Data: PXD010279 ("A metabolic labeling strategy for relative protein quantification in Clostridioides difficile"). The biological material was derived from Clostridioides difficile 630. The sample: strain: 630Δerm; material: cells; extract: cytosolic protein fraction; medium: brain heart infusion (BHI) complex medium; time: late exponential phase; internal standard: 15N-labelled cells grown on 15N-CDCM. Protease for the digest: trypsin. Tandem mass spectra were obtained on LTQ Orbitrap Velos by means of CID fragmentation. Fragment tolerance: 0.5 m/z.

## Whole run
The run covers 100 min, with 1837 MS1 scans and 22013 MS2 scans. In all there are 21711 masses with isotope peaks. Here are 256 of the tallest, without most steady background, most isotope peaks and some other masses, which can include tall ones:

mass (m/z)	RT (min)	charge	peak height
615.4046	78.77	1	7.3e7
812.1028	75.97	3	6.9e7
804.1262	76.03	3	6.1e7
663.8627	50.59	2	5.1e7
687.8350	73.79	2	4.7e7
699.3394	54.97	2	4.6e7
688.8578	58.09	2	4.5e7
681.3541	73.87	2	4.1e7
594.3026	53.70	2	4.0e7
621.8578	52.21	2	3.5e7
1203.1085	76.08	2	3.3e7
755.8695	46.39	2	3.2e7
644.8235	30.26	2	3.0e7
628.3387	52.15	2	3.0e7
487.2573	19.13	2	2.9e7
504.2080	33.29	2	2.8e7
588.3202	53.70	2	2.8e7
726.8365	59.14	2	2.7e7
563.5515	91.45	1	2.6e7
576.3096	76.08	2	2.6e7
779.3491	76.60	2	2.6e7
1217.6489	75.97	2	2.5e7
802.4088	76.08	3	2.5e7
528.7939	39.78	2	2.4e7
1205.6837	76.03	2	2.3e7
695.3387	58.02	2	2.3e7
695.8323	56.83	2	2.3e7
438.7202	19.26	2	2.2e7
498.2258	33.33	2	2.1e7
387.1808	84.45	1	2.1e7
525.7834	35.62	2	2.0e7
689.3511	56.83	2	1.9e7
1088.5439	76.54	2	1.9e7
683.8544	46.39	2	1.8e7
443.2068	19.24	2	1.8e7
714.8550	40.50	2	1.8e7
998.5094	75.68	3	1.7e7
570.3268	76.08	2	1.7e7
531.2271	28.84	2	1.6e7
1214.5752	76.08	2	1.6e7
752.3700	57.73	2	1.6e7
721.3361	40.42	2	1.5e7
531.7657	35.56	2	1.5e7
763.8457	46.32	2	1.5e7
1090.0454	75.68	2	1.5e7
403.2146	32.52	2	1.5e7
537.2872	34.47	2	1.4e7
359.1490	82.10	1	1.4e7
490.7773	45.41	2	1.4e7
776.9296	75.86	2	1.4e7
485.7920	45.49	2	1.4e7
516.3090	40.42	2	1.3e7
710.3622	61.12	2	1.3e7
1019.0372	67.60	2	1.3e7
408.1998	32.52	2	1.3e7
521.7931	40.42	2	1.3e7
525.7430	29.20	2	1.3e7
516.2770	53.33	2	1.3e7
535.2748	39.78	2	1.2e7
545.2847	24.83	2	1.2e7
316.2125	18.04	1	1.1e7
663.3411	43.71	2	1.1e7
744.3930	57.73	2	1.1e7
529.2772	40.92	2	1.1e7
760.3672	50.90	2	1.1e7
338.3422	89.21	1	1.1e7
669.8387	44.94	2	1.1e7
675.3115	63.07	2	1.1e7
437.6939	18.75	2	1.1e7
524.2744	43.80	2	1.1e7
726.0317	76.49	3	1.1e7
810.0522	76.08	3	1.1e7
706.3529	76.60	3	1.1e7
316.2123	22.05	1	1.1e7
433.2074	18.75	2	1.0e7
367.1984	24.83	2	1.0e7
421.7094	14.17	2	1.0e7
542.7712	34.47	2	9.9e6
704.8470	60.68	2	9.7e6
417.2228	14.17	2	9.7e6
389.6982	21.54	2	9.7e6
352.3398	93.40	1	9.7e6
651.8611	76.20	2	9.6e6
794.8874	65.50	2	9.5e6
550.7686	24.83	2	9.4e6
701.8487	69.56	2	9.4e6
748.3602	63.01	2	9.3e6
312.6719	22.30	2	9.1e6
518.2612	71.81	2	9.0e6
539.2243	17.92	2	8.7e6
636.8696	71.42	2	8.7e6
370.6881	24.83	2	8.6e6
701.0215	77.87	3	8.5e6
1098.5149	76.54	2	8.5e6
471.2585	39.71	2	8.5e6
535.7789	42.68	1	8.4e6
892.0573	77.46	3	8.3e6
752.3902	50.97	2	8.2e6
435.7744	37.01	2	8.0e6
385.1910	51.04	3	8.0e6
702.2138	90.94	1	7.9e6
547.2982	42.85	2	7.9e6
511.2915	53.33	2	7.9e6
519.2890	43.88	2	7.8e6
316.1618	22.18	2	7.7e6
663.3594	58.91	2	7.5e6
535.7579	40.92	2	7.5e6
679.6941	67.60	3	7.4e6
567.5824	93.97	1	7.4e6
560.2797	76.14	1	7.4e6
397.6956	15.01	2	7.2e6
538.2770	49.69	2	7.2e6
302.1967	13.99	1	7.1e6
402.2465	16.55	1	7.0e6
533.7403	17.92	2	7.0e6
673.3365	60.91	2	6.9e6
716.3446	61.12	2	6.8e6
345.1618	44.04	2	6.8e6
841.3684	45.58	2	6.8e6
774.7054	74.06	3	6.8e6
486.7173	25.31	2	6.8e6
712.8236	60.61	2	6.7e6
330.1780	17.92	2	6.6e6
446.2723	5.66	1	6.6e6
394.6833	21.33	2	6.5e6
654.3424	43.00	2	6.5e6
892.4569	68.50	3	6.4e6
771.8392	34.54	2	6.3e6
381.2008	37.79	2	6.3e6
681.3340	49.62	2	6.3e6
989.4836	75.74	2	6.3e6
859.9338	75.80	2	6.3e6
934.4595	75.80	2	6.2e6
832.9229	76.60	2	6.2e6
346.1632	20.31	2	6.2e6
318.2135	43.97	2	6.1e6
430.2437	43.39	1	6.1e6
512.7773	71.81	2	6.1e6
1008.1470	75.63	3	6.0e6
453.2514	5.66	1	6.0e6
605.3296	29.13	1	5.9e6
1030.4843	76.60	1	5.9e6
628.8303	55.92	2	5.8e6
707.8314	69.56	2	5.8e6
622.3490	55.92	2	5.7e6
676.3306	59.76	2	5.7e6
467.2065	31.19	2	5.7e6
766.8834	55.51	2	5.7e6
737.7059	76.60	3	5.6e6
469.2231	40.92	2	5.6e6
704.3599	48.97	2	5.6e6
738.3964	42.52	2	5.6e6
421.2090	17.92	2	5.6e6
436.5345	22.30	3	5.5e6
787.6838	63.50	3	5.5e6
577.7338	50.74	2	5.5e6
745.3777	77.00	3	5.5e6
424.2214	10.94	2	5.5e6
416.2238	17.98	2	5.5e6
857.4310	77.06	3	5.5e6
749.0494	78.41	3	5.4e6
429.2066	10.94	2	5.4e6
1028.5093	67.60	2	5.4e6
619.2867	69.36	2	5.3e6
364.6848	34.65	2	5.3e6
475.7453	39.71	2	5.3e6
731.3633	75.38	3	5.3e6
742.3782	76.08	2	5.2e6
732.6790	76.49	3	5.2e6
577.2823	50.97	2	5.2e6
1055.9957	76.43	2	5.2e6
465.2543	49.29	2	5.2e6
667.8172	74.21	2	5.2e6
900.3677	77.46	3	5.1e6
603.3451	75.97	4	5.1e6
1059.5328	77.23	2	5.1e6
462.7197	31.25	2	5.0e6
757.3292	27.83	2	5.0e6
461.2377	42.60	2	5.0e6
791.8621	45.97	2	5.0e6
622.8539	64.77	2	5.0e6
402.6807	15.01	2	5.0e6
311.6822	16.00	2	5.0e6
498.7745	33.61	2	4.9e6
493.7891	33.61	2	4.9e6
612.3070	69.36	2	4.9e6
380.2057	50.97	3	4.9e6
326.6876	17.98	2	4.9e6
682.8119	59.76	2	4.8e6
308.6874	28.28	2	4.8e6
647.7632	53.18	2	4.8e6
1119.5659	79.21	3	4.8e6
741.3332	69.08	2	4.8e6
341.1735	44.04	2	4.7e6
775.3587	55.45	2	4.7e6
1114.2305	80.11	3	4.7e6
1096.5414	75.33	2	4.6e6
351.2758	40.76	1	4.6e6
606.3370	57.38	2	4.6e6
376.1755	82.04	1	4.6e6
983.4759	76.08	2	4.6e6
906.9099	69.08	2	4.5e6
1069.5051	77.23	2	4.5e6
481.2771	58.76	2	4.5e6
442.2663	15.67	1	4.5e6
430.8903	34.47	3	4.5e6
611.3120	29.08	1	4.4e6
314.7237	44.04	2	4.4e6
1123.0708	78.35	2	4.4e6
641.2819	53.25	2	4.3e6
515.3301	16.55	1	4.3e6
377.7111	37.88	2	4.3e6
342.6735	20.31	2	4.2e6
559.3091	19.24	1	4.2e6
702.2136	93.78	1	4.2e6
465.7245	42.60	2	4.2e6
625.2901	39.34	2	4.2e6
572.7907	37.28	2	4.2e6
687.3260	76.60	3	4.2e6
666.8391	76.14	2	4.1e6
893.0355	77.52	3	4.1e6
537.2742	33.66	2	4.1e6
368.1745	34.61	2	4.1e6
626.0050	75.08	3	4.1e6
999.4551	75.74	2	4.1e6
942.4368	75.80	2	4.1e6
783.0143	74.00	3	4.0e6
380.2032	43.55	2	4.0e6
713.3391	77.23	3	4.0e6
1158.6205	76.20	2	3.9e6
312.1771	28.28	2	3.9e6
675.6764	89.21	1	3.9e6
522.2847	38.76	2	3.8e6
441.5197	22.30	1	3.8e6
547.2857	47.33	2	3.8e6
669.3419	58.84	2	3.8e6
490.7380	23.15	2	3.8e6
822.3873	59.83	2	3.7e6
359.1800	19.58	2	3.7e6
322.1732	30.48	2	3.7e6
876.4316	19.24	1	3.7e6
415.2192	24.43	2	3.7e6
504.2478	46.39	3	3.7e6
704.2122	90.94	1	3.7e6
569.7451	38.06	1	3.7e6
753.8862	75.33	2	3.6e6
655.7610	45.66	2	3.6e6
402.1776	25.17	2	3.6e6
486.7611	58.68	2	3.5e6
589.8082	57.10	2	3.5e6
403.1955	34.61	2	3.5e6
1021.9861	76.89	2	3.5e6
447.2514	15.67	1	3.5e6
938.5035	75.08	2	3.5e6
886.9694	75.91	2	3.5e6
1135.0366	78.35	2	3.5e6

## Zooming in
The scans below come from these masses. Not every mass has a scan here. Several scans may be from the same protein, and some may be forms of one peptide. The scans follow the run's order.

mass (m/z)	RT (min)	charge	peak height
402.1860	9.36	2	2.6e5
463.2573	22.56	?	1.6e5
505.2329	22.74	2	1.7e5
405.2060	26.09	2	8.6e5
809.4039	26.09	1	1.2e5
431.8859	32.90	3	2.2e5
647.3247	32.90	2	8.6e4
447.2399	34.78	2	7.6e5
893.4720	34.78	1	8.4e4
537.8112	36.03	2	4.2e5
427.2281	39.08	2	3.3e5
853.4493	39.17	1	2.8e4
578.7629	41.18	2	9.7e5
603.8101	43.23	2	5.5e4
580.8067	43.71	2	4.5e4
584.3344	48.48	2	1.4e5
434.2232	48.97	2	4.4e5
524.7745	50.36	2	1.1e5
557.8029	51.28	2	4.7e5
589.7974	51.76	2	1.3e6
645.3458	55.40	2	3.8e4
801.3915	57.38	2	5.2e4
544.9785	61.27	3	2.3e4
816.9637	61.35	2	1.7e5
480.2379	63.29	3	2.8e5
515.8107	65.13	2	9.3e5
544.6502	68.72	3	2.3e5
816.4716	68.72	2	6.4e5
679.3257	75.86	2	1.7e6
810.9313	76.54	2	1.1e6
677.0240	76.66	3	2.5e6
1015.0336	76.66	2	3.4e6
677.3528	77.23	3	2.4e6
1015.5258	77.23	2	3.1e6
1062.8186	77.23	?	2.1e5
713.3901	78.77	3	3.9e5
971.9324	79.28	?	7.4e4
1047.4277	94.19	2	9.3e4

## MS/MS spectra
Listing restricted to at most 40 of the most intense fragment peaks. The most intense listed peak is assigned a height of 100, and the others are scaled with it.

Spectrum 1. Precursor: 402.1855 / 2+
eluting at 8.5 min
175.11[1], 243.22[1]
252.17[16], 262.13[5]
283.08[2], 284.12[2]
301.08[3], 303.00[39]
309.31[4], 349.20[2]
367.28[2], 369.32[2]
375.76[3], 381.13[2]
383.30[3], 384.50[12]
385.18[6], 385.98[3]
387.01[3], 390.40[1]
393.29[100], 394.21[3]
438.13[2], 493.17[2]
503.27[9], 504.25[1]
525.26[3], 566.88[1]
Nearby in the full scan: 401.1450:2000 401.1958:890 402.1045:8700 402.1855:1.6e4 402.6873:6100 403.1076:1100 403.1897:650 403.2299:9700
Sequence: QGDPGSSR (99%)
Ion assignments:
y2 262.13
y5 503.27
y5++ 252.17
b3 301.08
b6-NH3 525.26
precursor-H2O++ 393.29
y5 isotope 504.25

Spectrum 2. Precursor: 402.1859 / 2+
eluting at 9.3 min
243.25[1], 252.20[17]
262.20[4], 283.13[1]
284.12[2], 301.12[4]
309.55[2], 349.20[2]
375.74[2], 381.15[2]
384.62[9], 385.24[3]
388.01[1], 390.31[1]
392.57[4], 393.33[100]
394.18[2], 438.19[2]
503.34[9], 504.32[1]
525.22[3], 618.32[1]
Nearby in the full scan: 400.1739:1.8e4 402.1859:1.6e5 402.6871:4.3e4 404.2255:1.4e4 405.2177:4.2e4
Same precursor as scan 1. Shared peaks include scan 1's b3, y2, y5 and y5++.
Sequence: QGDPGSSR (99%)
Ion assignments:
y2 262.20
y3 349.20
y5 503.34
y5++ 252.20
b3 301.12
b3-NH3 284.12
b6-NH3 525.22
precursor-H2O++ 393.33
y5 isotope 504.32

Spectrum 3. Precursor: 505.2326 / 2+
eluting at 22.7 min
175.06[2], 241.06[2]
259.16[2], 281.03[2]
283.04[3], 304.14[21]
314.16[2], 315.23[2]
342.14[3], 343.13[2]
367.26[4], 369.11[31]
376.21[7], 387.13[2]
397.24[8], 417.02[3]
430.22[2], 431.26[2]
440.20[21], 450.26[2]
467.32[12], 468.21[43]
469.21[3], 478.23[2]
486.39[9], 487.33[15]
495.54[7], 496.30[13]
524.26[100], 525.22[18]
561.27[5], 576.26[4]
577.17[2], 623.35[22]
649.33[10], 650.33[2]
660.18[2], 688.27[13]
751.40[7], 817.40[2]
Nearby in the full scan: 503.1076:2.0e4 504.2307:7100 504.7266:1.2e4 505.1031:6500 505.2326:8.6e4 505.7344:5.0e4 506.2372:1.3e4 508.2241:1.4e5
Sequence: EEQVGYER (99%)
Ion assignments:
y1 175.06
y2 304.14
y3 467.32
y4 524.26
y5 623.35
y6 751.40
y6++ 376.21
b2 259.16
b3 387.13
b4 486.39
y6-H2O++ 367.26
b2-H2O 241.06
b3-H2O 369.11
b4-H2O 468.21
b6-H2O 688.27
b7-H2O 817.40
precursor-H2O++ 496.30

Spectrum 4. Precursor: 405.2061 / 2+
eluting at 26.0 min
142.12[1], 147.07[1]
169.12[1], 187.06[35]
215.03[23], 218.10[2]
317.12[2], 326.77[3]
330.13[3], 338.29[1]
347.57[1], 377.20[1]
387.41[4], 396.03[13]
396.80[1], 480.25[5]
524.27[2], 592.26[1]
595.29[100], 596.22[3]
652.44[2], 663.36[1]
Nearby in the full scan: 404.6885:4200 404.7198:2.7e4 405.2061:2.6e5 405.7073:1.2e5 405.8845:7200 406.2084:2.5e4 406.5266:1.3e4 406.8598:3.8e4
Sequence: DVDYVAK (99%)
Ion assignments:
y1 147.07
y2 218.10
y4 480.25
y5 595.29
b2 215.03
b3 330.13
b5 592.26
a2 187.06
precursor-H2O++ 396.03
y5 isotope 596.22

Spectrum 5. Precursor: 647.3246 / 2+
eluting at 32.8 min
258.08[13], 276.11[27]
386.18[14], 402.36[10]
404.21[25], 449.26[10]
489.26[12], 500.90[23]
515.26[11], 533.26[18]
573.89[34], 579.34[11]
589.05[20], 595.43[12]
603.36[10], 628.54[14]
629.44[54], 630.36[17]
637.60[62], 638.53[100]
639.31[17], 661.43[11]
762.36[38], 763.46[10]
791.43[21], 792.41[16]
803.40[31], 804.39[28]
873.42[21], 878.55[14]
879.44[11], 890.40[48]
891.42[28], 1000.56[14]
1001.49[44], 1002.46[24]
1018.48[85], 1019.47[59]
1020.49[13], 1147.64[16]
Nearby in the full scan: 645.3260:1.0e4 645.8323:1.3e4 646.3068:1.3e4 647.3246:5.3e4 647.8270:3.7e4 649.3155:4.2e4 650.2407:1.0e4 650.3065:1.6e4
Sequence: FKQQTQEEQK (99%)
Ion assignments:
y4 533.26
y5 661.43
y6 762.36
y7 890.40
y8 1018.48
y9++ 573.89
b2 276.11
b9 1147.64
y8-H2O 1000.56
y8-H2O++ 500.90
b2-H2O or y2-NH3 258.08
b3-H2O or y3-H2O 386.18
y3 or b3 404.21
b4-NH3 or y4-H2O 515.26
b7-NH3 or y7-NH3 873.42
b8-H2O or y8-NH3 1001.49
precursor-H2O++ 638.53
y6 isotope 763.46
y7 isotope 891.42

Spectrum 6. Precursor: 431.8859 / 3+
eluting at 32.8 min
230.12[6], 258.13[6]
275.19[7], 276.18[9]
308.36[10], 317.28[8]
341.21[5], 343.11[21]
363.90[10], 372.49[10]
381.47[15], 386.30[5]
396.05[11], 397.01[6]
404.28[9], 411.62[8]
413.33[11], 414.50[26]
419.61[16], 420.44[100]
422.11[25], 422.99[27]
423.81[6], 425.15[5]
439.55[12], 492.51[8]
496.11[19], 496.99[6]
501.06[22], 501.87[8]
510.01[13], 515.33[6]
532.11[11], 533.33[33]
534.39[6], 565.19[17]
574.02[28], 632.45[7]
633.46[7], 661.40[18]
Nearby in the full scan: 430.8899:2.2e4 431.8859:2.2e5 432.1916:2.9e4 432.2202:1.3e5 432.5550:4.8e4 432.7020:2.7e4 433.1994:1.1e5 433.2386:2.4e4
Same neutral mass as scan 5, at another charge and at about the same time. The peaks in common include scan 5's b2, y4, y5 and y9++.
Sequence: FKQQTQEEQK (99%)
Ion assignments:
y2 275.19
y4 533.33
y5 661.40
y8++ 510.01
y9++ 574.02
b2 276.18
b5 633.46
b5++ 317.28
b6++ 381.47
b5-H2O++ 308.36
y3 or b3 404.28
y4 isotope 534.39

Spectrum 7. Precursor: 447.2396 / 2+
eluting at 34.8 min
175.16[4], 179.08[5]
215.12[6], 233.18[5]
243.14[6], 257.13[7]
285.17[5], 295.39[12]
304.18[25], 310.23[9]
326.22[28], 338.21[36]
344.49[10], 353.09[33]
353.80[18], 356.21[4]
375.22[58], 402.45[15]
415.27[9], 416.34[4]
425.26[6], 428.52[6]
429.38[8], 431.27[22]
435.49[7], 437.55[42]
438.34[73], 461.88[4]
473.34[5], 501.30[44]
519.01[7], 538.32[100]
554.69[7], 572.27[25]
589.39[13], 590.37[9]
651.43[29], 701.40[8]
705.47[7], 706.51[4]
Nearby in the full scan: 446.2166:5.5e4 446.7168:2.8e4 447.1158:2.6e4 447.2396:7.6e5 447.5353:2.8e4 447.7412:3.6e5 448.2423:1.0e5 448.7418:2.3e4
Sequence: EIIYAER (99%)
Ion assignments:
y1 175.16
y2 304.18
y3 375.22
y4 538.32
y5 651.43
y5++ 326.22
b2 243.14
b3 356.21
b5 590.37
b3-H2O 338.21
b4-H2O 501.30
b5-H2O 572.27
b6-H2O 701.40
a2 215.12
precursor-H2O++ 438.34

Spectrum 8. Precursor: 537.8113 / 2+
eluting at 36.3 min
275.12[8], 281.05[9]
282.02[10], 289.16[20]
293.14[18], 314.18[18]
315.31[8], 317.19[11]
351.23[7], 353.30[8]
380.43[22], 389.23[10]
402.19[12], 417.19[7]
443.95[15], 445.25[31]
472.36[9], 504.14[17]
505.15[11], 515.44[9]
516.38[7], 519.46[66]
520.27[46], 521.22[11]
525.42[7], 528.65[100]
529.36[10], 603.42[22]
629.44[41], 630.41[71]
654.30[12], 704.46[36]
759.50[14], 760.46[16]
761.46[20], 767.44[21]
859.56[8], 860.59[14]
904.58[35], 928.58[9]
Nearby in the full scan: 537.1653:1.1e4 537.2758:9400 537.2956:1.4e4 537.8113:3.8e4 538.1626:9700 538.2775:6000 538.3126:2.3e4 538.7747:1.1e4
Sequence: AVSLTASGIQK (99%)
Ion assignments:
y2 275.12
y4 445.25
y6 603.42
y7 704.46
y9 904.58
b5 472.36
b7 630.41
b10 928.58
y9-H2O++ 443.95
b4-H2O 353.30
b6-H2O 525.42
precursor-H2O++ 528.65

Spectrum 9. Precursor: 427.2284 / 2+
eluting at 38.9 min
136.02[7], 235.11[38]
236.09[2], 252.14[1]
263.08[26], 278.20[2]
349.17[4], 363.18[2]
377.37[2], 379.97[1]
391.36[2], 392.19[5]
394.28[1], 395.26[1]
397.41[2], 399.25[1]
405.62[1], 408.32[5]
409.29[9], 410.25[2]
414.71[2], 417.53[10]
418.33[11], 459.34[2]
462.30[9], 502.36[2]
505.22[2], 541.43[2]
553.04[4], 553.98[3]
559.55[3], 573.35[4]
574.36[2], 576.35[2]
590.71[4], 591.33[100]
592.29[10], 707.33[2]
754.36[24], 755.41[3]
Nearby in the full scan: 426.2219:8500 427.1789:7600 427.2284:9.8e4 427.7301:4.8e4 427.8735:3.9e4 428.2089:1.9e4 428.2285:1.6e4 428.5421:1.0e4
Sequence: VYEIAMK (99%)
Ion assignments:
y2 278.20
y3 349.17
y4 462.30
y5 591.33
y6 754.36
b2 263.08
b3 392.19
b4 505.22
b5 576.35
b6 707.33
y5-H2O 573.35
a2 235.11
precursor-H2O++ 418.33
imm Y 136.02
y5 isotope 592.29
y6 isotope 755.41

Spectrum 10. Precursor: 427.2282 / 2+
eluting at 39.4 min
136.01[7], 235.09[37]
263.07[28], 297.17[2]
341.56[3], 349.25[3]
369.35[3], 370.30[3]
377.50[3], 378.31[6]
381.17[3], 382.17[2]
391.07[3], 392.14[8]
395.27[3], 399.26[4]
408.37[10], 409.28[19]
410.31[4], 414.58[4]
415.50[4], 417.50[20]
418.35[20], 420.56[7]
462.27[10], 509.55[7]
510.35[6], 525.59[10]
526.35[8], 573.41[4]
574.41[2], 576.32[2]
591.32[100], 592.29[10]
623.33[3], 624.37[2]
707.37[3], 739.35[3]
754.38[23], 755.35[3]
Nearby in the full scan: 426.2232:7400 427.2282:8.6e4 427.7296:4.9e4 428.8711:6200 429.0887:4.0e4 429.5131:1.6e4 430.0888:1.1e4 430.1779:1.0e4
The same precursor as scan 9 and at about the same time. Shared peaks include scan 9's b2, b3, b5, b6, y3, y4, y5 and y6.
Sequence: VYEIAMK (99%)
Ion assignments:
y3 349.25
y4 462.27
y5 591.32
y6 754.38
b2 263.07
b3 392.14
b5 576.32
b6 707.37
a2 235.09
precursor-H2O++ 418.35
imm Y 136.01
y5 isotope 592.29
y6 isotope 755.35

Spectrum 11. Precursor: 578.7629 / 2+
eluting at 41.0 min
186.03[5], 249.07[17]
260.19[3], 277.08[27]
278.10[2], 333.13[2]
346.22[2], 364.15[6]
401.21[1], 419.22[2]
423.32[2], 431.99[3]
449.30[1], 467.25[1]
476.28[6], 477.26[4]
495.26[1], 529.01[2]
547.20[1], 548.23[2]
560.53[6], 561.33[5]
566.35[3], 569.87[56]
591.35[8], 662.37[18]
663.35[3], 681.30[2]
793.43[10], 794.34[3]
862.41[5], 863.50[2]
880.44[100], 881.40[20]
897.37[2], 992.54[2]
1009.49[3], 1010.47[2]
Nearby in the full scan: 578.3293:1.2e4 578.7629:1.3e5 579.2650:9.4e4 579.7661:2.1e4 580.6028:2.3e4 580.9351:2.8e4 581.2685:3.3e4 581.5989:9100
Sequence: FESMADSELK (99%)
Ion assignments:
y2 260.19
y4 476.28
y5 591.35
y6 662.37
y7 793.43
y8 880.44
y9 1009.49
b2 277.08
b3 364.15
b4 495.26
b5 566.35
b6 681.30
b8 897.37
b9 1010.47
y8-H2O 862.41
b3-H2O 346.22
b5-H2O 548.23
a2 249.07
precursor-H2O++ 569.87
y7 isotope 794.34
y8 isotope 881.40

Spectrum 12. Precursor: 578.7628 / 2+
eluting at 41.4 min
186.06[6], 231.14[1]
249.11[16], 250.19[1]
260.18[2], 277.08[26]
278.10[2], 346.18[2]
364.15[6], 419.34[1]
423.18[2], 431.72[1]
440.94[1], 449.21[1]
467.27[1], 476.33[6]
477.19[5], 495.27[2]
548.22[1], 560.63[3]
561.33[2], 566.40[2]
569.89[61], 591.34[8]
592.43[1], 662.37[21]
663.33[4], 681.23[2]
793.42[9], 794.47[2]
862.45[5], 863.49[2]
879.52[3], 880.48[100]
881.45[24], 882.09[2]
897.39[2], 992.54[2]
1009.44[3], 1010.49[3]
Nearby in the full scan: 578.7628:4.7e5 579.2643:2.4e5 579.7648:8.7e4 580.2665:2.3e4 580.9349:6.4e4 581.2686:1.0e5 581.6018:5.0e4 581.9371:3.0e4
Same precursor as scan 11 and at about the same time. Shared peaks include that scan's b8, b9, y4, y5, y6, y7, y8 and y9.
Sequence: FESMADSELK (99%)
Ion assignments:
y4 476.33
y5 591.34
y6 662.37
y7 793.42
y8 880.48
y9 1009.44
b2 277.08
b3 364.15
b4 495.27
b5 566.40
b6 681.23
b8 897.39
b9 1010.49
y8-H2O 862.45
b3-H2O 346.18
b5-H2O 548.22
a2 249.11
precursor-H2O++ 569.89
y5 isotope 592.43
y7 isotope 794.47
y8 isotope 881.45

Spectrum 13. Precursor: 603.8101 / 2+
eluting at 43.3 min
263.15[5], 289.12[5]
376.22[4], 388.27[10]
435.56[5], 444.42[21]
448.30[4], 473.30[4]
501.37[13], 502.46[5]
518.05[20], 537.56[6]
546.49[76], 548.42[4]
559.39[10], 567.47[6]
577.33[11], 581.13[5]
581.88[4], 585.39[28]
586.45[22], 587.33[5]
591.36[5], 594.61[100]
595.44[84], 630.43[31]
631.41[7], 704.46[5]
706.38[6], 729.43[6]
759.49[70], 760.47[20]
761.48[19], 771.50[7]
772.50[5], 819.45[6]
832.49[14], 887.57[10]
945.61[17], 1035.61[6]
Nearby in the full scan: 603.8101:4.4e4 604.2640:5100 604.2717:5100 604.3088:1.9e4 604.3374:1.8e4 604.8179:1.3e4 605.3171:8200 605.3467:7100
Sequence: N[+0.9840]GFKEEIVNR (95%)
Ion assignments:
y3 388.27
y4 501.37
y5 630.43
y6 759.49
y7 887.57
y7++ 444.42
y8++ 518.05
y9++ 546.49
b4 448.30
b5 577.33
b6 706.38
b7 819.45
b5-H2O 559.39
precursor-H2O++ 594.61
y4 isotope 502.46
y5 isotope 631.41
y6 isotope 760.47

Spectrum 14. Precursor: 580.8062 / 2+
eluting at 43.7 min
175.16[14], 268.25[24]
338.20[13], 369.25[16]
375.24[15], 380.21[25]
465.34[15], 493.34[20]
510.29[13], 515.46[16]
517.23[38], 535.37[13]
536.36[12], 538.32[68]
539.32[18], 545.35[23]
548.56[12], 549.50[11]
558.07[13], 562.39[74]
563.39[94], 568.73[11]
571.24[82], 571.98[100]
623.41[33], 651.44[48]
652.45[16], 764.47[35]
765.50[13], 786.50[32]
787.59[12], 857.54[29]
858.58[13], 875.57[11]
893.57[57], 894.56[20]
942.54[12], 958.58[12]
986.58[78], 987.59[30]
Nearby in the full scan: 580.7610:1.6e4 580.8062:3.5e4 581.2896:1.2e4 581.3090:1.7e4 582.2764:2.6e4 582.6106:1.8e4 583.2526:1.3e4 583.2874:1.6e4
Compared with scan 7, the neutral mass is about 267.13 Da heavier. Recurring here: that scan's y1, y3, y4 and y5. Shifted by that mass: that scan's b2 to 510.29 (b4 here), b3 to 623.41 (b5 here), b5 to 857.54 (b7 here).
Sequence: [-17.0265]-QREIIYAER (99%)
Ion assignments:
y1 175.16
y3 375.24
y4 538.32
y5 651.44
y6 764.47
y7 893.57
b2 268.25
b4 510.29
b5 623.41
b6 786.50
b7 857.54
b8 986.58
y7-H2O 875.57
b3-NH3 380.21
b4-NH3 493.34
a3 369.25
a8 958.58
precursor-H2O++ 571.98
y4 isotope 539.32
y5 isotope 652.45
y6 isotope 765.50
b6 isotope 787.59
b7 isotope 858.58
y7 isotope 894.56
b8 isotope 987.59

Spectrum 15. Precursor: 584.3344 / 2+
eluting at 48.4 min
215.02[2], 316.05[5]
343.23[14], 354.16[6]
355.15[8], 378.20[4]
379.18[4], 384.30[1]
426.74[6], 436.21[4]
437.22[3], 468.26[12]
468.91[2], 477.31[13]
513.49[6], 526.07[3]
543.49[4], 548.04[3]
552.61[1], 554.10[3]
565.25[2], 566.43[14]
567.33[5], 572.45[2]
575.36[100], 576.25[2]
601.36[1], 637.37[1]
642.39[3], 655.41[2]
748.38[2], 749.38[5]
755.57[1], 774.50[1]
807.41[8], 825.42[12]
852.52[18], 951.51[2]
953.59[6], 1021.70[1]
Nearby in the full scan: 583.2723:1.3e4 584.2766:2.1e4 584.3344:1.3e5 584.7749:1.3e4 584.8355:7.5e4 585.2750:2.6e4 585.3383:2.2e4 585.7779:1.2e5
Sequence: VDTPIEGIPVK (99%)
Ion assignments:
y3 343.23
y6 642.39
y7++ 378.20
y8 852.52
y8++ 426.74
y9 953.59
y9++ 477.31
b3 316.05
b6 655.41
b8 825.42
y9-H2O++ 468.26
b6-H2O 637.37
b8-H2O 807.41
precursor-H2O++ 575.36

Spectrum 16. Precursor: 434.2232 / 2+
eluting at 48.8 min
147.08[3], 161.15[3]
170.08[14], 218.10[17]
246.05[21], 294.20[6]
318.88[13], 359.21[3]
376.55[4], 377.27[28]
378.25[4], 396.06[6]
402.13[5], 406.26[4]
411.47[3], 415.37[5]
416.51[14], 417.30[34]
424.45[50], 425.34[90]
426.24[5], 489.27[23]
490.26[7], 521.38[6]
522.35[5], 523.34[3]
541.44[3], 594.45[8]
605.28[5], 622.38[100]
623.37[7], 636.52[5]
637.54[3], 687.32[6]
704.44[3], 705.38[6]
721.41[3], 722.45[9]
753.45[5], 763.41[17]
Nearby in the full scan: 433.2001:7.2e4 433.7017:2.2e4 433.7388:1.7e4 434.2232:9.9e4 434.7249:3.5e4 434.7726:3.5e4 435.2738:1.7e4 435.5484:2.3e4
Sequence: NMTNIFK (98%)
Ion assignments:
y1 147.08
y2 294.20
y4 521.38
y5 622.38
y6 753.45
y6++ 377.27
b2 246.05
b6 721.41
y5-NH3 605.28
a2 218.10
precursor-H2O++ 425.34
y5 isotope 623.37

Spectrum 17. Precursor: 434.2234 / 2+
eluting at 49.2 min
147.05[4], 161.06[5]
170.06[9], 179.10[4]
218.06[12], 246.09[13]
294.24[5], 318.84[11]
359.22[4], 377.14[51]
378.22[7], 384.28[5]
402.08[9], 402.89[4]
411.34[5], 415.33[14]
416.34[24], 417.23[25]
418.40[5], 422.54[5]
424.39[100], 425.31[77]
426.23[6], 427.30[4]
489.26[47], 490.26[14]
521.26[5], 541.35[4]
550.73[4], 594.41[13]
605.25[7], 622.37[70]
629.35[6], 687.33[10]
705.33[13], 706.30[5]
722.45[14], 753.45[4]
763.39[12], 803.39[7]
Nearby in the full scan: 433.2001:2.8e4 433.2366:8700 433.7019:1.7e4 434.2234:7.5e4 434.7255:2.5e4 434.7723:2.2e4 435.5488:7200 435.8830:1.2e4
The same precursor as scan 16 and at about the same time. The peaks in common include that scan's b2, y1, y2, y4, y5, y6 and y6++.
Sequence: NMTNIFK (95%)
Ion assignments:
y1 147.05
y2 294.24
y4 521.26
y5 622.37
y6 753.45
y6++ 377.14
b2 246.09
y5-NH3 605.25
a2 218.06

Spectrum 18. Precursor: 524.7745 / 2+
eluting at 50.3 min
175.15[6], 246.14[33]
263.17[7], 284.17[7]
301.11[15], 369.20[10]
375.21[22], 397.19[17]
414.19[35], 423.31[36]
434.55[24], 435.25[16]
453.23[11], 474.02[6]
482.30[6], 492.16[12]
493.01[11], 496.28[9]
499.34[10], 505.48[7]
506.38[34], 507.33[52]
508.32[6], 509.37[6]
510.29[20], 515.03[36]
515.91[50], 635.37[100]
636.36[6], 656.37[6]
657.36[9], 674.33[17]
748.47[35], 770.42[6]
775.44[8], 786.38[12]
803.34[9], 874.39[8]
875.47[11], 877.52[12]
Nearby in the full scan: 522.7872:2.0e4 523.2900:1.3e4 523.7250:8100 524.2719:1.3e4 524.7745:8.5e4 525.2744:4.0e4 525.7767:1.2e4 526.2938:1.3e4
Sequence: GNEILFEAR (99%)
Ion assignments:
y1 175.15
y2 246.14
y3 375.21
y5 635.37
y6 748.47
y7 877.52
y8++ 496.28
b3 301.11
b4 414.19
b6 674.33
b7 803.34
b8 874.39
b3-NH3 284.17
b4-NH3 397.19
b5-H2O 509.37
b5-NH3 510.29
b6-H2O 656.37
b6-NH3 657.36
b7-NH3 786.38
a7 775.44
precursor-H2O++ 515.91
y5 isotope 636.36

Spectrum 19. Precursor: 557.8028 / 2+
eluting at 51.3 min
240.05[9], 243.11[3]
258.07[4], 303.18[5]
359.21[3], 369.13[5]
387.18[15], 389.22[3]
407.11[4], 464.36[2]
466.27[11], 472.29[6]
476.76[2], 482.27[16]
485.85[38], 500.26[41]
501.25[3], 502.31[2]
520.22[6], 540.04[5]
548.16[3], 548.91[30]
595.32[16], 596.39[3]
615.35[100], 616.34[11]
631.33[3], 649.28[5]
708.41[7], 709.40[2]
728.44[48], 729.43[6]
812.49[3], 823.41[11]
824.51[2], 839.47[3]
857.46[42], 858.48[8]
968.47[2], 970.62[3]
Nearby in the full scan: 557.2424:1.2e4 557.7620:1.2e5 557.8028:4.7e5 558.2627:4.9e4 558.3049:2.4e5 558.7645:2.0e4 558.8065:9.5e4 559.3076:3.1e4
Sequence: GSIEIPEIEK (99%)
Ion assignments:
y3 389.22
y5 615.35
y6 728.44
y7 857.46
y8 970.62
y8++ 485.85
b4 387.18
b5 500.26
b9 968.47
b3-H2O 240.05
b4-H2O 369.13
b5-H2O 482.27
b7-H2O 708.41
a4 359.21
a5 472.29
precursor-H2O++ 548.91
y5 isotope 616.34
b7-H2O isotope 709.40
y6 isotope 729.43
y7 isotope 858.48

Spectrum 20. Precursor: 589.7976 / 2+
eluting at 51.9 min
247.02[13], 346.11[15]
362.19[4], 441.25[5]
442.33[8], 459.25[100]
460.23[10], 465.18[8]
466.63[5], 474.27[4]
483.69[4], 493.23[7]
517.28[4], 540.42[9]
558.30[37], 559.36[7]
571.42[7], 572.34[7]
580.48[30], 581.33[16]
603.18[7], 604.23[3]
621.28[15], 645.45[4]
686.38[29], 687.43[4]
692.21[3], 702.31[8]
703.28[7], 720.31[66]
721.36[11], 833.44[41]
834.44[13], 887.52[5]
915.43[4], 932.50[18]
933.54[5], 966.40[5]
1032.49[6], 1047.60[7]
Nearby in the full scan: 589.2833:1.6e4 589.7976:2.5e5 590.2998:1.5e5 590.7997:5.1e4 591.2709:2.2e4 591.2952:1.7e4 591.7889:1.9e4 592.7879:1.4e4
Sequence: MDVFQVPTNK (99%)
Ion assignments:
y3 362.19
y4 459.25
y5 558.30
y6 686.38
y7 833.44
y8 932.50
y9 1047.60
b2 247.02
b3 346.11
b4 493.23
b5 621.28
b6 720.31
b9 1032.49
y4-H2O 441.25
y8-NH3 915.43
b5-H2O 603.18
b6-H2O 702.31
a4 465.18
precursor-H2O++ 580.48
y4 isotope 460.23
y5 isotope 559.36
y6 isotope 687.43
b6 isotope 721.36
y7 isotope 834.44
y8 isotope 933.54

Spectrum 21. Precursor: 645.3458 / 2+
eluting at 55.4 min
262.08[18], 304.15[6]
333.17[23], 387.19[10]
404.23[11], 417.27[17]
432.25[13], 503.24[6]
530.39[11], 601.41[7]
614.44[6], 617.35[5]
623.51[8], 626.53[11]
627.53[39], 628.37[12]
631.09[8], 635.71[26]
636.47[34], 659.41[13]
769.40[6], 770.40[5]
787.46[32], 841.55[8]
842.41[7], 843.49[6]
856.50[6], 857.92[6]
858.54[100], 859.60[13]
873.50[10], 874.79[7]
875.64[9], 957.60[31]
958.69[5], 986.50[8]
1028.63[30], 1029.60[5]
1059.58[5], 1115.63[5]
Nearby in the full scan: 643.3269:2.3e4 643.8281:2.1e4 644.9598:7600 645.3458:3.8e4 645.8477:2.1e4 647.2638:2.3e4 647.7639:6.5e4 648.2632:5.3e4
Sequence: FNAVAQEIIER (99%)
Ion assignments:
y2 304.15
y3 417.27
y4 530.39
y5 659.41
y6 787.46
y7 858.54
y8 957.60
y9 1028.63
b2 262.08
b3 333.17
b4 432.25
b5 503.24
b8 873.50
b9 986.50
b10 1115.63
y6-H2O 769.40
y7-NH3 841.55
b6-NH3 614.44
b8-NH3 856.50
a4 404.23
precursor-H2O++ 636.47
y7 isotope 859.60
y8 isotope 958.69
y9 isotope 1029.60

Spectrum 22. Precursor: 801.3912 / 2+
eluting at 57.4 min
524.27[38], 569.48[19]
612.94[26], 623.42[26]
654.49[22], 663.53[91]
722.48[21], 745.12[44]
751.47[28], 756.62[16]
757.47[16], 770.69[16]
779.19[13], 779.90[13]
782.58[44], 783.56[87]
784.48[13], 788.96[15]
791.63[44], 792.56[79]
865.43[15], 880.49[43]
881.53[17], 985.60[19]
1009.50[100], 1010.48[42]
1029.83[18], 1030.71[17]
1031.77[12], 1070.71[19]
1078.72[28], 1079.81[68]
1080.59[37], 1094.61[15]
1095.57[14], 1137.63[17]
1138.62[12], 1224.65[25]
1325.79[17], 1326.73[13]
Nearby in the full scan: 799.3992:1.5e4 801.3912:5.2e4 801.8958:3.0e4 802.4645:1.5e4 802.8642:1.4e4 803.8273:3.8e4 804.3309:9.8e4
Against scan 3, this peptide measures about 592.32 Da heavier. The peaks in common include scan 3's y4, y5 and y6. Shifted by that mass: scan 3's b4 to 1078.72 (b9 here).
Sequence: IYTSKEEQVGYER (99%)
Ion assignments:
y4 524.27
y5 623.42
y6 751.47
y7 880.49
y8 1009.50
y9 1137.63
y9++ 569.48
y10 1224.65
y10++ 612.94
y11 1325.79
y11++ 663.53
y12++ 745.12
b6 722.48
b9 1078.72
y11-H2O++ 654.49
precursor-H2O++ 792.56
y7 isotope 881.53
y8 isotope 1010.48
y9 isotope 1138.62
y11 isotope 1326.73

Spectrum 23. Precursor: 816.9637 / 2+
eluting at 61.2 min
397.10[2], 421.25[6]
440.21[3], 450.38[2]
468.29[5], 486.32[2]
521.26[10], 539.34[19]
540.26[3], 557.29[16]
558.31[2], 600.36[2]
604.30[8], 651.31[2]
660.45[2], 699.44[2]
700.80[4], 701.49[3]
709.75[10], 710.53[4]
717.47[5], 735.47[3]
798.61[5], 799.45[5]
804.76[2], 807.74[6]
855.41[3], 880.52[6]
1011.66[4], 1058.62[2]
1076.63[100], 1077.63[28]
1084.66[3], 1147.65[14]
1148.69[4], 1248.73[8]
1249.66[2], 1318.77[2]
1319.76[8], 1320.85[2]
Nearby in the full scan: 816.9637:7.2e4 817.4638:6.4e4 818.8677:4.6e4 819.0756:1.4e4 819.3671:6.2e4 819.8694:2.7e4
Sequence: TLVATAPVYLN[+0.9840]ALTGK (90%)
Ion assignments:
y6 604.30
y7 717.47
y8 880.52
y10 1076.63
y11 1147.65
y12 1248.73
y13 1319.76
y13++ 660.45
y14++ 709.75
b5 486.32
b6 557.29
y7-H2O 699.44
y10-H2O 1058.62
b5-H2O 468.29
b6-H2O 539.34
b8-H2O 735.47
b10-H2O 1011.66
b6-H2O isotope 540.26
b6 isotope 558.31
y10 isotope 1077.63
y11 isotope 1148.69
y12 isotope 1249.66
y13 isotope 1320.85

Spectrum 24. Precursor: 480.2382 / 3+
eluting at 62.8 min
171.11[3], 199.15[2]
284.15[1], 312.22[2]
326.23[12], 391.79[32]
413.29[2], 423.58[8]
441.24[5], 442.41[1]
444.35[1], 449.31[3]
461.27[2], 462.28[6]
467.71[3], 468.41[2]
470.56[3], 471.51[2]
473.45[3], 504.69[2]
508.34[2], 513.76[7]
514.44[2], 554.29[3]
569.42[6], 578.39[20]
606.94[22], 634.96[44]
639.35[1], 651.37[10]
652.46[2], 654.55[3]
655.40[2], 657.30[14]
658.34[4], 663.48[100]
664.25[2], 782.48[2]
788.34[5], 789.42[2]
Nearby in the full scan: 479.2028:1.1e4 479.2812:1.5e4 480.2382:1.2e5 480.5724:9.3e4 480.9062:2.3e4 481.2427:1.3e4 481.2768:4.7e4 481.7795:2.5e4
Sequence: IGLEEDMPIEHR (99%)
Ion assignments:
y2 312.22
y3 441.24
y4 554.29
y5 651.37
y5++ 326.23
y6 782.48
y6++ 391.79
y7++ 449.31
y8++ 513.76
y9++ 578.39
y10++ 634.96
y10+++ 423.58
y11++ 663.48
b2 171.11
b3 284.15
b4 413.29
b6 657.30
b7 788.34
y3 isotope 442.41
y5 isotope 652.46
b6 isotope 658.34
b7 isotope 789.42

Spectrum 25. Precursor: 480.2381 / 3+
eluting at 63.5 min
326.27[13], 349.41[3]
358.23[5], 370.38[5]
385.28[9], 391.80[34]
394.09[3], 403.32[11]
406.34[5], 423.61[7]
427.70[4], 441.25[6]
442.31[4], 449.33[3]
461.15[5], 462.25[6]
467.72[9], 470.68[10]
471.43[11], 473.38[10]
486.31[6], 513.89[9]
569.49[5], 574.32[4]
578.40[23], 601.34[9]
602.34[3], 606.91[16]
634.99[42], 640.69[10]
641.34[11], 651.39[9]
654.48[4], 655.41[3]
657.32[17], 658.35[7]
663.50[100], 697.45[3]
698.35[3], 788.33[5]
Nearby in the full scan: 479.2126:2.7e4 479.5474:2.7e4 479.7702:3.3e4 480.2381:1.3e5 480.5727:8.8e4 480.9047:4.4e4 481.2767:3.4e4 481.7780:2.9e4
Same precursor as scan 24. Shared peaks include that scan's y5, y5++, y6++, y7++, y8++, y9++, y10++ and y11++.
Sequence: IGLEEDMPIEHR (99%)
Ion assignments:
y3 441.25
y5 651.39
y5++ 326.27
y6++ 391.80
y7++ 449.33
y8++ 513.89
y9++ 578.40
y10++ 634.99
y11++ 663.50
b6 657.32
b7 788.33
a4 385.28
b6 isotope 658.35

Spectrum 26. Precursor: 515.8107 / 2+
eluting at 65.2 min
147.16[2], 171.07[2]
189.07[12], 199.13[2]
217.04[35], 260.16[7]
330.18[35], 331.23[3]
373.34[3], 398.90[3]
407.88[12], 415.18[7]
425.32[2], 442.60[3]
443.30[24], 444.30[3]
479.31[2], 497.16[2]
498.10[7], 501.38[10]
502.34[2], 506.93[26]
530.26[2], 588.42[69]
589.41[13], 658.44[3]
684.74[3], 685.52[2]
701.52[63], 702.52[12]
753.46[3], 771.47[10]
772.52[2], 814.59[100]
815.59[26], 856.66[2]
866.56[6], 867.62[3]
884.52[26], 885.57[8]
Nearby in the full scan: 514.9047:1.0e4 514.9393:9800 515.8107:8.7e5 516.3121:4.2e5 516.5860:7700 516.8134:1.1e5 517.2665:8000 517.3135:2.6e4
Sequence: SELLSQILK (99%)
Ion assignments:
y1 147.16
y2 260.16
y3 373.34
y4 501.38
y5 588.42
y6 701.52
y7 814.59
y7++ 407.88
b2 217.04
b3 330.18
b4 443.30
b5 530.26
b6 658.44
b7 771.47
b8 884.52
y7-H2O++ 398.90
b2-H2O 199.13
b4-H2O 425.32
b7-H2O 753.46
b8-H2O 866.56
a2 189.07
precursor-H2O++ 506.93
b4 isotope 444.30
y5 isotope 589.41
y6 isotope 702.52
b7 isotope 772.52
y7 isotope 815.59
b8 isotope 885.57

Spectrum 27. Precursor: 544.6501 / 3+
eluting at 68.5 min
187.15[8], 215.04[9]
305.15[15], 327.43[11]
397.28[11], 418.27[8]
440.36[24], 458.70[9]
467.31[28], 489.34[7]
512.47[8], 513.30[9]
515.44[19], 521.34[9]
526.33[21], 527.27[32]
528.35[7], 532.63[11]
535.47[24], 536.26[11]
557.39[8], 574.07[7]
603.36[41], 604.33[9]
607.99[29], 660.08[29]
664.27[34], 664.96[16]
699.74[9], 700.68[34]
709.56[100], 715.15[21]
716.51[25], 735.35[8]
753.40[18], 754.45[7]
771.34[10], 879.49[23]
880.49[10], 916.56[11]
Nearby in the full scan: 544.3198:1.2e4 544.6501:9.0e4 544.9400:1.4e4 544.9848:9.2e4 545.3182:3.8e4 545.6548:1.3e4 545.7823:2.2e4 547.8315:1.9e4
Against scan 23, the neutral mass is about 0.98 Da lighter. Shared peaks include scan 23's b6, y13++ and y14++.
Sequence: TLVATAPVYLNALTGK (99%)
Ion assignments:
y3 305.15
y4 418.27
y5 489.34
y6 603.36
y7 716.51
y8 879.49
y8++ 440.36
y11++ 574.07
y13++ 660.08
y14++ 709.56
b2 215.04
b6 557.39
b8 753.40
b9 916.56
b9++ 458.70
b10++ 515.44
b12++ 607.99
b13++ 664.27
b14++ 715.15
a2 or y2-NH3 187.15
y6 isotope 604.33
b8 isotope 754.45
y8 isotope 880.49

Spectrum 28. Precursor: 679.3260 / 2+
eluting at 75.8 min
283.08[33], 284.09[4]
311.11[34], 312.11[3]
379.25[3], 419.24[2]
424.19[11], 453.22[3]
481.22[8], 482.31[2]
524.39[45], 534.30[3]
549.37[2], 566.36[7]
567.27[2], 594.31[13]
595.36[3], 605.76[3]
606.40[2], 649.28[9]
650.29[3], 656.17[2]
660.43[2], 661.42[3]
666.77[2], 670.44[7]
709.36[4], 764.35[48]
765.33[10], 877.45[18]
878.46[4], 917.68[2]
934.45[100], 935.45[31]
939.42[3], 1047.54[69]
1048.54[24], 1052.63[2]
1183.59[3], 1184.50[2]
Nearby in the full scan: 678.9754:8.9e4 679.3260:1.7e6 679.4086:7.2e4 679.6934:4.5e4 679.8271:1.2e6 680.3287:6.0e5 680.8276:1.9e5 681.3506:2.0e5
Sequence: FYIGLDDDLMR (99%)
Ion assignments:
y3 419.24
y4 534.30
y5 649.28
y6 764.35
y7 877.45
y8 934.45
y9 1047.54
y9++ 524.39
y10++ 605.76
b2 311.11
b3 424.19
b4 481.22
b5 594.31
b6 709.36
b8 939.42
b9 1052.63
b10 1183.59
a2 283.08
a4 453.22
a5 566.36
precursor-H2O++ 670.44
b4 isotope 482.31
b5 isotope 595.36
y5 isotope 650.29
y6 isotope 765.33
y7 isotope 878.46
y8 isotope 935.45
y9 isotope 1048.54
b10 isotope 1184.50

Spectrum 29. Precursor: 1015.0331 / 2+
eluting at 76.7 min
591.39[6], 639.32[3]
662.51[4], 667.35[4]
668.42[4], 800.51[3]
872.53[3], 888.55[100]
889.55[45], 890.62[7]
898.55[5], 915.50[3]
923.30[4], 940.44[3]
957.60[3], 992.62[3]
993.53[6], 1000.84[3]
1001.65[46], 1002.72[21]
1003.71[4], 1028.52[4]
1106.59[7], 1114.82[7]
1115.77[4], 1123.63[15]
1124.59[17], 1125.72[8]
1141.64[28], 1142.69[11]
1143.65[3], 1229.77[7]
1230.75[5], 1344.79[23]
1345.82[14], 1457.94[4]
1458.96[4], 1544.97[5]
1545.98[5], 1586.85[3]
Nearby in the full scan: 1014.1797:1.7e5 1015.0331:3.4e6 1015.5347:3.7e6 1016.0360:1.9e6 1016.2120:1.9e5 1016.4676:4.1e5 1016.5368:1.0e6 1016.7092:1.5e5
Sequence: LANGESIDDILPEAFAVVR (99%)
Ion assignments:
y5 591.39
y6 662.51
y8 888.55
y9 1001.65
y10 1114.82
y11 1229.77
y12 1344.79
y13 1457.94
y14 1544.97
b8 800.51
b9 915.50
b10 1028.52
b11 1141.64
b7-H2O 667.35
b9-NH3 898.55
b11-H2O 1123.63
b11-NH3 1124.59
y8 isotope 889.55
y9 isotope 1002.72
y10 isotope 1115.77
b11-NH3 isotope 1125.72
b11 isotope 1142.69
y11 isotope 1230.75
y12 isotope 1345.82
y13 isotope 1458.96
y14 isotope 1545.98

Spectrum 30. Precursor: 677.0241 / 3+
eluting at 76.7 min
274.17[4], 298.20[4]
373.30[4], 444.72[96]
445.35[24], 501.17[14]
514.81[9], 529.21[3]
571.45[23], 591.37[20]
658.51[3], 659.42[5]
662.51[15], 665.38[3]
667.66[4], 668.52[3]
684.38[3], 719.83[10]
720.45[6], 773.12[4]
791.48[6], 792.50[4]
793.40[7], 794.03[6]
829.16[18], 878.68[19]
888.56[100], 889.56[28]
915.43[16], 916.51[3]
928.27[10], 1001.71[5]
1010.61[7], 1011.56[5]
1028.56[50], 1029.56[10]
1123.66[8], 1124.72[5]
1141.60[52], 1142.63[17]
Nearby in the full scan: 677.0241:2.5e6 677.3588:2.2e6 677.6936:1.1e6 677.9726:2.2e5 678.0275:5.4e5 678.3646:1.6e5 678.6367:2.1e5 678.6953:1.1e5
Same neutral mass as scan 29, at another charge and at about the same time. The peaks in common include that scan's b9, b10, b11, y5, y6, y8 and y9.
Sequence: LANGESIDDILPEAFAVVR (99%)
Ion assignments:
y2 274.17
y3 373.30
y5 591.37
y6 662.51
y7 791.48
y8 888.56
y8++ 444.72
y9 1001.71
y9++ 501.17
y14++ 773.12
b9 915.43
b10 1028.56
b10++ 514.81
b11 1141.60
b11++ 571.45
b13++ 684.38
b14++ 719.83
b15++ 793.40
b17++ 878.68
b18++ 928.27
b10-H2O 1010.61
b11-H2O 1123.66
b16++ or y15-NH3++ 829.16
y7 isotope 792.50
y8 isotope 889.56
b9 isotope 916.51
b10-H2O isotope 1011.56
b10 isotope 1029.56
b11-H2O isotope 1124.72
b11 isotope 1142.63

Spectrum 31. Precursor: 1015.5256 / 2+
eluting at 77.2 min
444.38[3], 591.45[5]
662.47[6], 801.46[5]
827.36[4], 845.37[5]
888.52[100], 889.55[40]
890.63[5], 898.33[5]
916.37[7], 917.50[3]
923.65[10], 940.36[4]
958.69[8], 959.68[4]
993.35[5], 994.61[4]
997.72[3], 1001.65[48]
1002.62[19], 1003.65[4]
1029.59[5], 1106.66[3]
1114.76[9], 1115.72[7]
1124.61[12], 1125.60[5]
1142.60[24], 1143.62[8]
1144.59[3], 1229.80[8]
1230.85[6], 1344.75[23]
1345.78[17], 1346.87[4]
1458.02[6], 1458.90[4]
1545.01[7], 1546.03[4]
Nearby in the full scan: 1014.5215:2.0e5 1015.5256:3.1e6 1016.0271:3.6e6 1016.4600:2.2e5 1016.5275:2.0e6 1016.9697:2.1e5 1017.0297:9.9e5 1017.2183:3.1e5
Against scan 29, the neutral mass is about 0.99 Da heavier. The peaks in common include scan 29's y6, y8, y9, y10, y11, y12, y13 and y14.
Sequence: LAN[+0.9840]GESIDDILPEAFAVVR (90%)
Ion assignments:
y4 444.38
y5 591.45
y6 662.47
y8 888.52
y9 1001.65
y10 1114.76
y11 1229.80
y12 1344.75
y13 1458.02
y14 1545.01
y17++ 923.65
b8 801.46
b9 916.37
b10 1029.59
b11 1142.60
b9-H2O 898.33
b11-H2O 1124.61
y8 isotope 889.55
b9 isotope 917.50
y9 isotope 1002.62
y10 isotope 1115.72
b11 isotope 1143.62
y11 isotope 1230.85
y12 isotope 1345.78
y13 isotope 1458.90
y14 isotope 1546.03

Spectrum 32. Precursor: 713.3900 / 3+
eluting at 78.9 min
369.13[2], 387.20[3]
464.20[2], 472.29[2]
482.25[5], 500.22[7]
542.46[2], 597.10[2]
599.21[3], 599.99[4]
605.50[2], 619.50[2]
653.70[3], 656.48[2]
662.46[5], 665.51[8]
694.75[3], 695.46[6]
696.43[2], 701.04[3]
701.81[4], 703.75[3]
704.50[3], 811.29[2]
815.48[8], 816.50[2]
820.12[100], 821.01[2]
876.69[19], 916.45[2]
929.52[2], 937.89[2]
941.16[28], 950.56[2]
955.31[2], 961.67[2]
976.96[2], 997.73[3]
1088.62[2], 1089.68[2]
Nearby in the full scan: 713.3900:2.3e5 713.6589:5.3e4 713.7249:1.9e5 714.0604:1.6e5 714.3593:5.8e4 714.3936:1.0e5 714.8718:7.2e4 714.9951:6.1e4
Relative to scan 19, the neutral mass is about 1023.56 Da heavier. The peaks in common include scan 19's b4 and b5. Shifted by that mass, divided by the ion's charge: that scan's y8++ to 997.73 (y17++ here).
Sequence: GSIEIPEIEKLNPVEITEK (90%)
Ion assignments:
y7 815.48
y14++ 820.12
y15++ 876.69
y16++ 941.16
y17++ 997.73
y17+++ 665.51
b4 387.20
b5 500.22
b12++ 662.46
b5-H2O 482.25
b9-H2O 950.56
y7 isotope 816.50

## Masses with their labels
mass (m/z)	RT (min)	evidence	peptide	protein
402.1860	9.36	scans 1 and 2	QGDPGSSR	secA1
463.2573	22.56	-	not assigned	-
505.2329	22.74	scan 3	EEQVGYER	secA1
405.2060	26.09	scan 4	DVDYVAK	secA1
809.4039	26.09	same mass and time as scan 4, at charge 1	DVDYVAK	secA1
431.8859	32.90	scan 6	FKQQTQEEQK	secA1
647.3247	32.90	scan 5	FKQQTQEEQK	secA1
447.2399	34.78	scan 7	EIIYAER	secA1
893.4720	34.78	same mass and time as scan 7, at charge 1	EIIYAER	secA1
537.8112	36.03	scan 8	AVSLTASGIQK	secA1
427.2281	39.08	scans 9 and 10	VYEIAMK	secA1
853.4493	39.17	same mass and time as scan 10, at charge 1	VYEIAMK	secA1
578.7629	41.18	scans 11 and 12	FESMADSELK	secA1
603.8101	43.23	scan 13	N[+0.9840]GFKEEIVNR	secA1
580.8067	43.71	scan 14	[-17.0265]-QREIIYAER	secA1
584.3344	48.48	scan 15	VDTPIEGIPVK	secA1
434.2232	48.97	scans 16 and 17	NMTNIFK	secA1
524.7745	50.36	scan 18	GNEILFEAR	secA1
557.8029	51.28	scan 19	GSIEIPEIEK	secA1
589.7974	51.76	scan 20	MDVFQVPTNK	secA1
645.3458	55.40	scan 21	FNAVAQEIIER	secA1
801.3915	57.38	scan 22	IYTSKEEQVGYER	secA1
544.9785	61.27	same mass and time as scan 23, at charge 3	TLVATAPVYLN[+0.9840]ALTGK	secA1
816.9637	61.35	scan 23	TLVATAPVYLN[+0.9840]ALTGK	secA1
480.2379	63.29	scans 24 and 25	IGLEEDMPIEHR	secA1
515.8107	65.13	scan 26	SELLSQILK	secA1
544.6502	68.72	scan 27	TLVATAPVYLNALTGK	secA1
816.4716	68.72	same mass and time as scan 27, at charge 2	TLVATAPVYLNALTGK	secA1
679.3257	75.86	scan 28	FYIGLDDDLMR	secA1
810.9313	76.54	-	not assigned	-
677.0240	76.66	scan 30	LANGESIDDILPEAFAVVR	secA1
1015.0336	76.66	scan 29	LANGESIDDILPEAFAVVR	secA1
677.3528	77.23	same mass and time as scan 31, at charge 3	LAN[+0.9840]GESIDDILPEAFAVVR	secA1
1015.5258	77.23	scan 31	LAN[+0.9840]GESIDDILPEAFAVVR	secA1
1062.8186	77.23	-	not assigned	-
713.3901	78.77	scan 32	GSIEIPEIEKLNPVEITEK	secA1
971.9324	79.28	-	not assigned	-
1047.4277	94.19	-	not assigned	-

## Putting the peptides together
- Scans 1, 2, 3, 4, 5, 6, 7, 8, 9, 10, 11, 12, 13, 14, 15, 16, 17, 18, 19, 20, 21, 22, 23, 24, 25, 26, 27, 28, 29, 30, 31 and 32: 23 peptides of Protein translocase subunit SecA 1 (secA1, Q18CN0). These scans cover residues 33-49, 52-70, 107-122, 257-267, 302-308, 386-395, 414-424, 441-449, 509-538, 548-557, 589-607, 621-632, 666-674 and 725-763 of its 891 residues.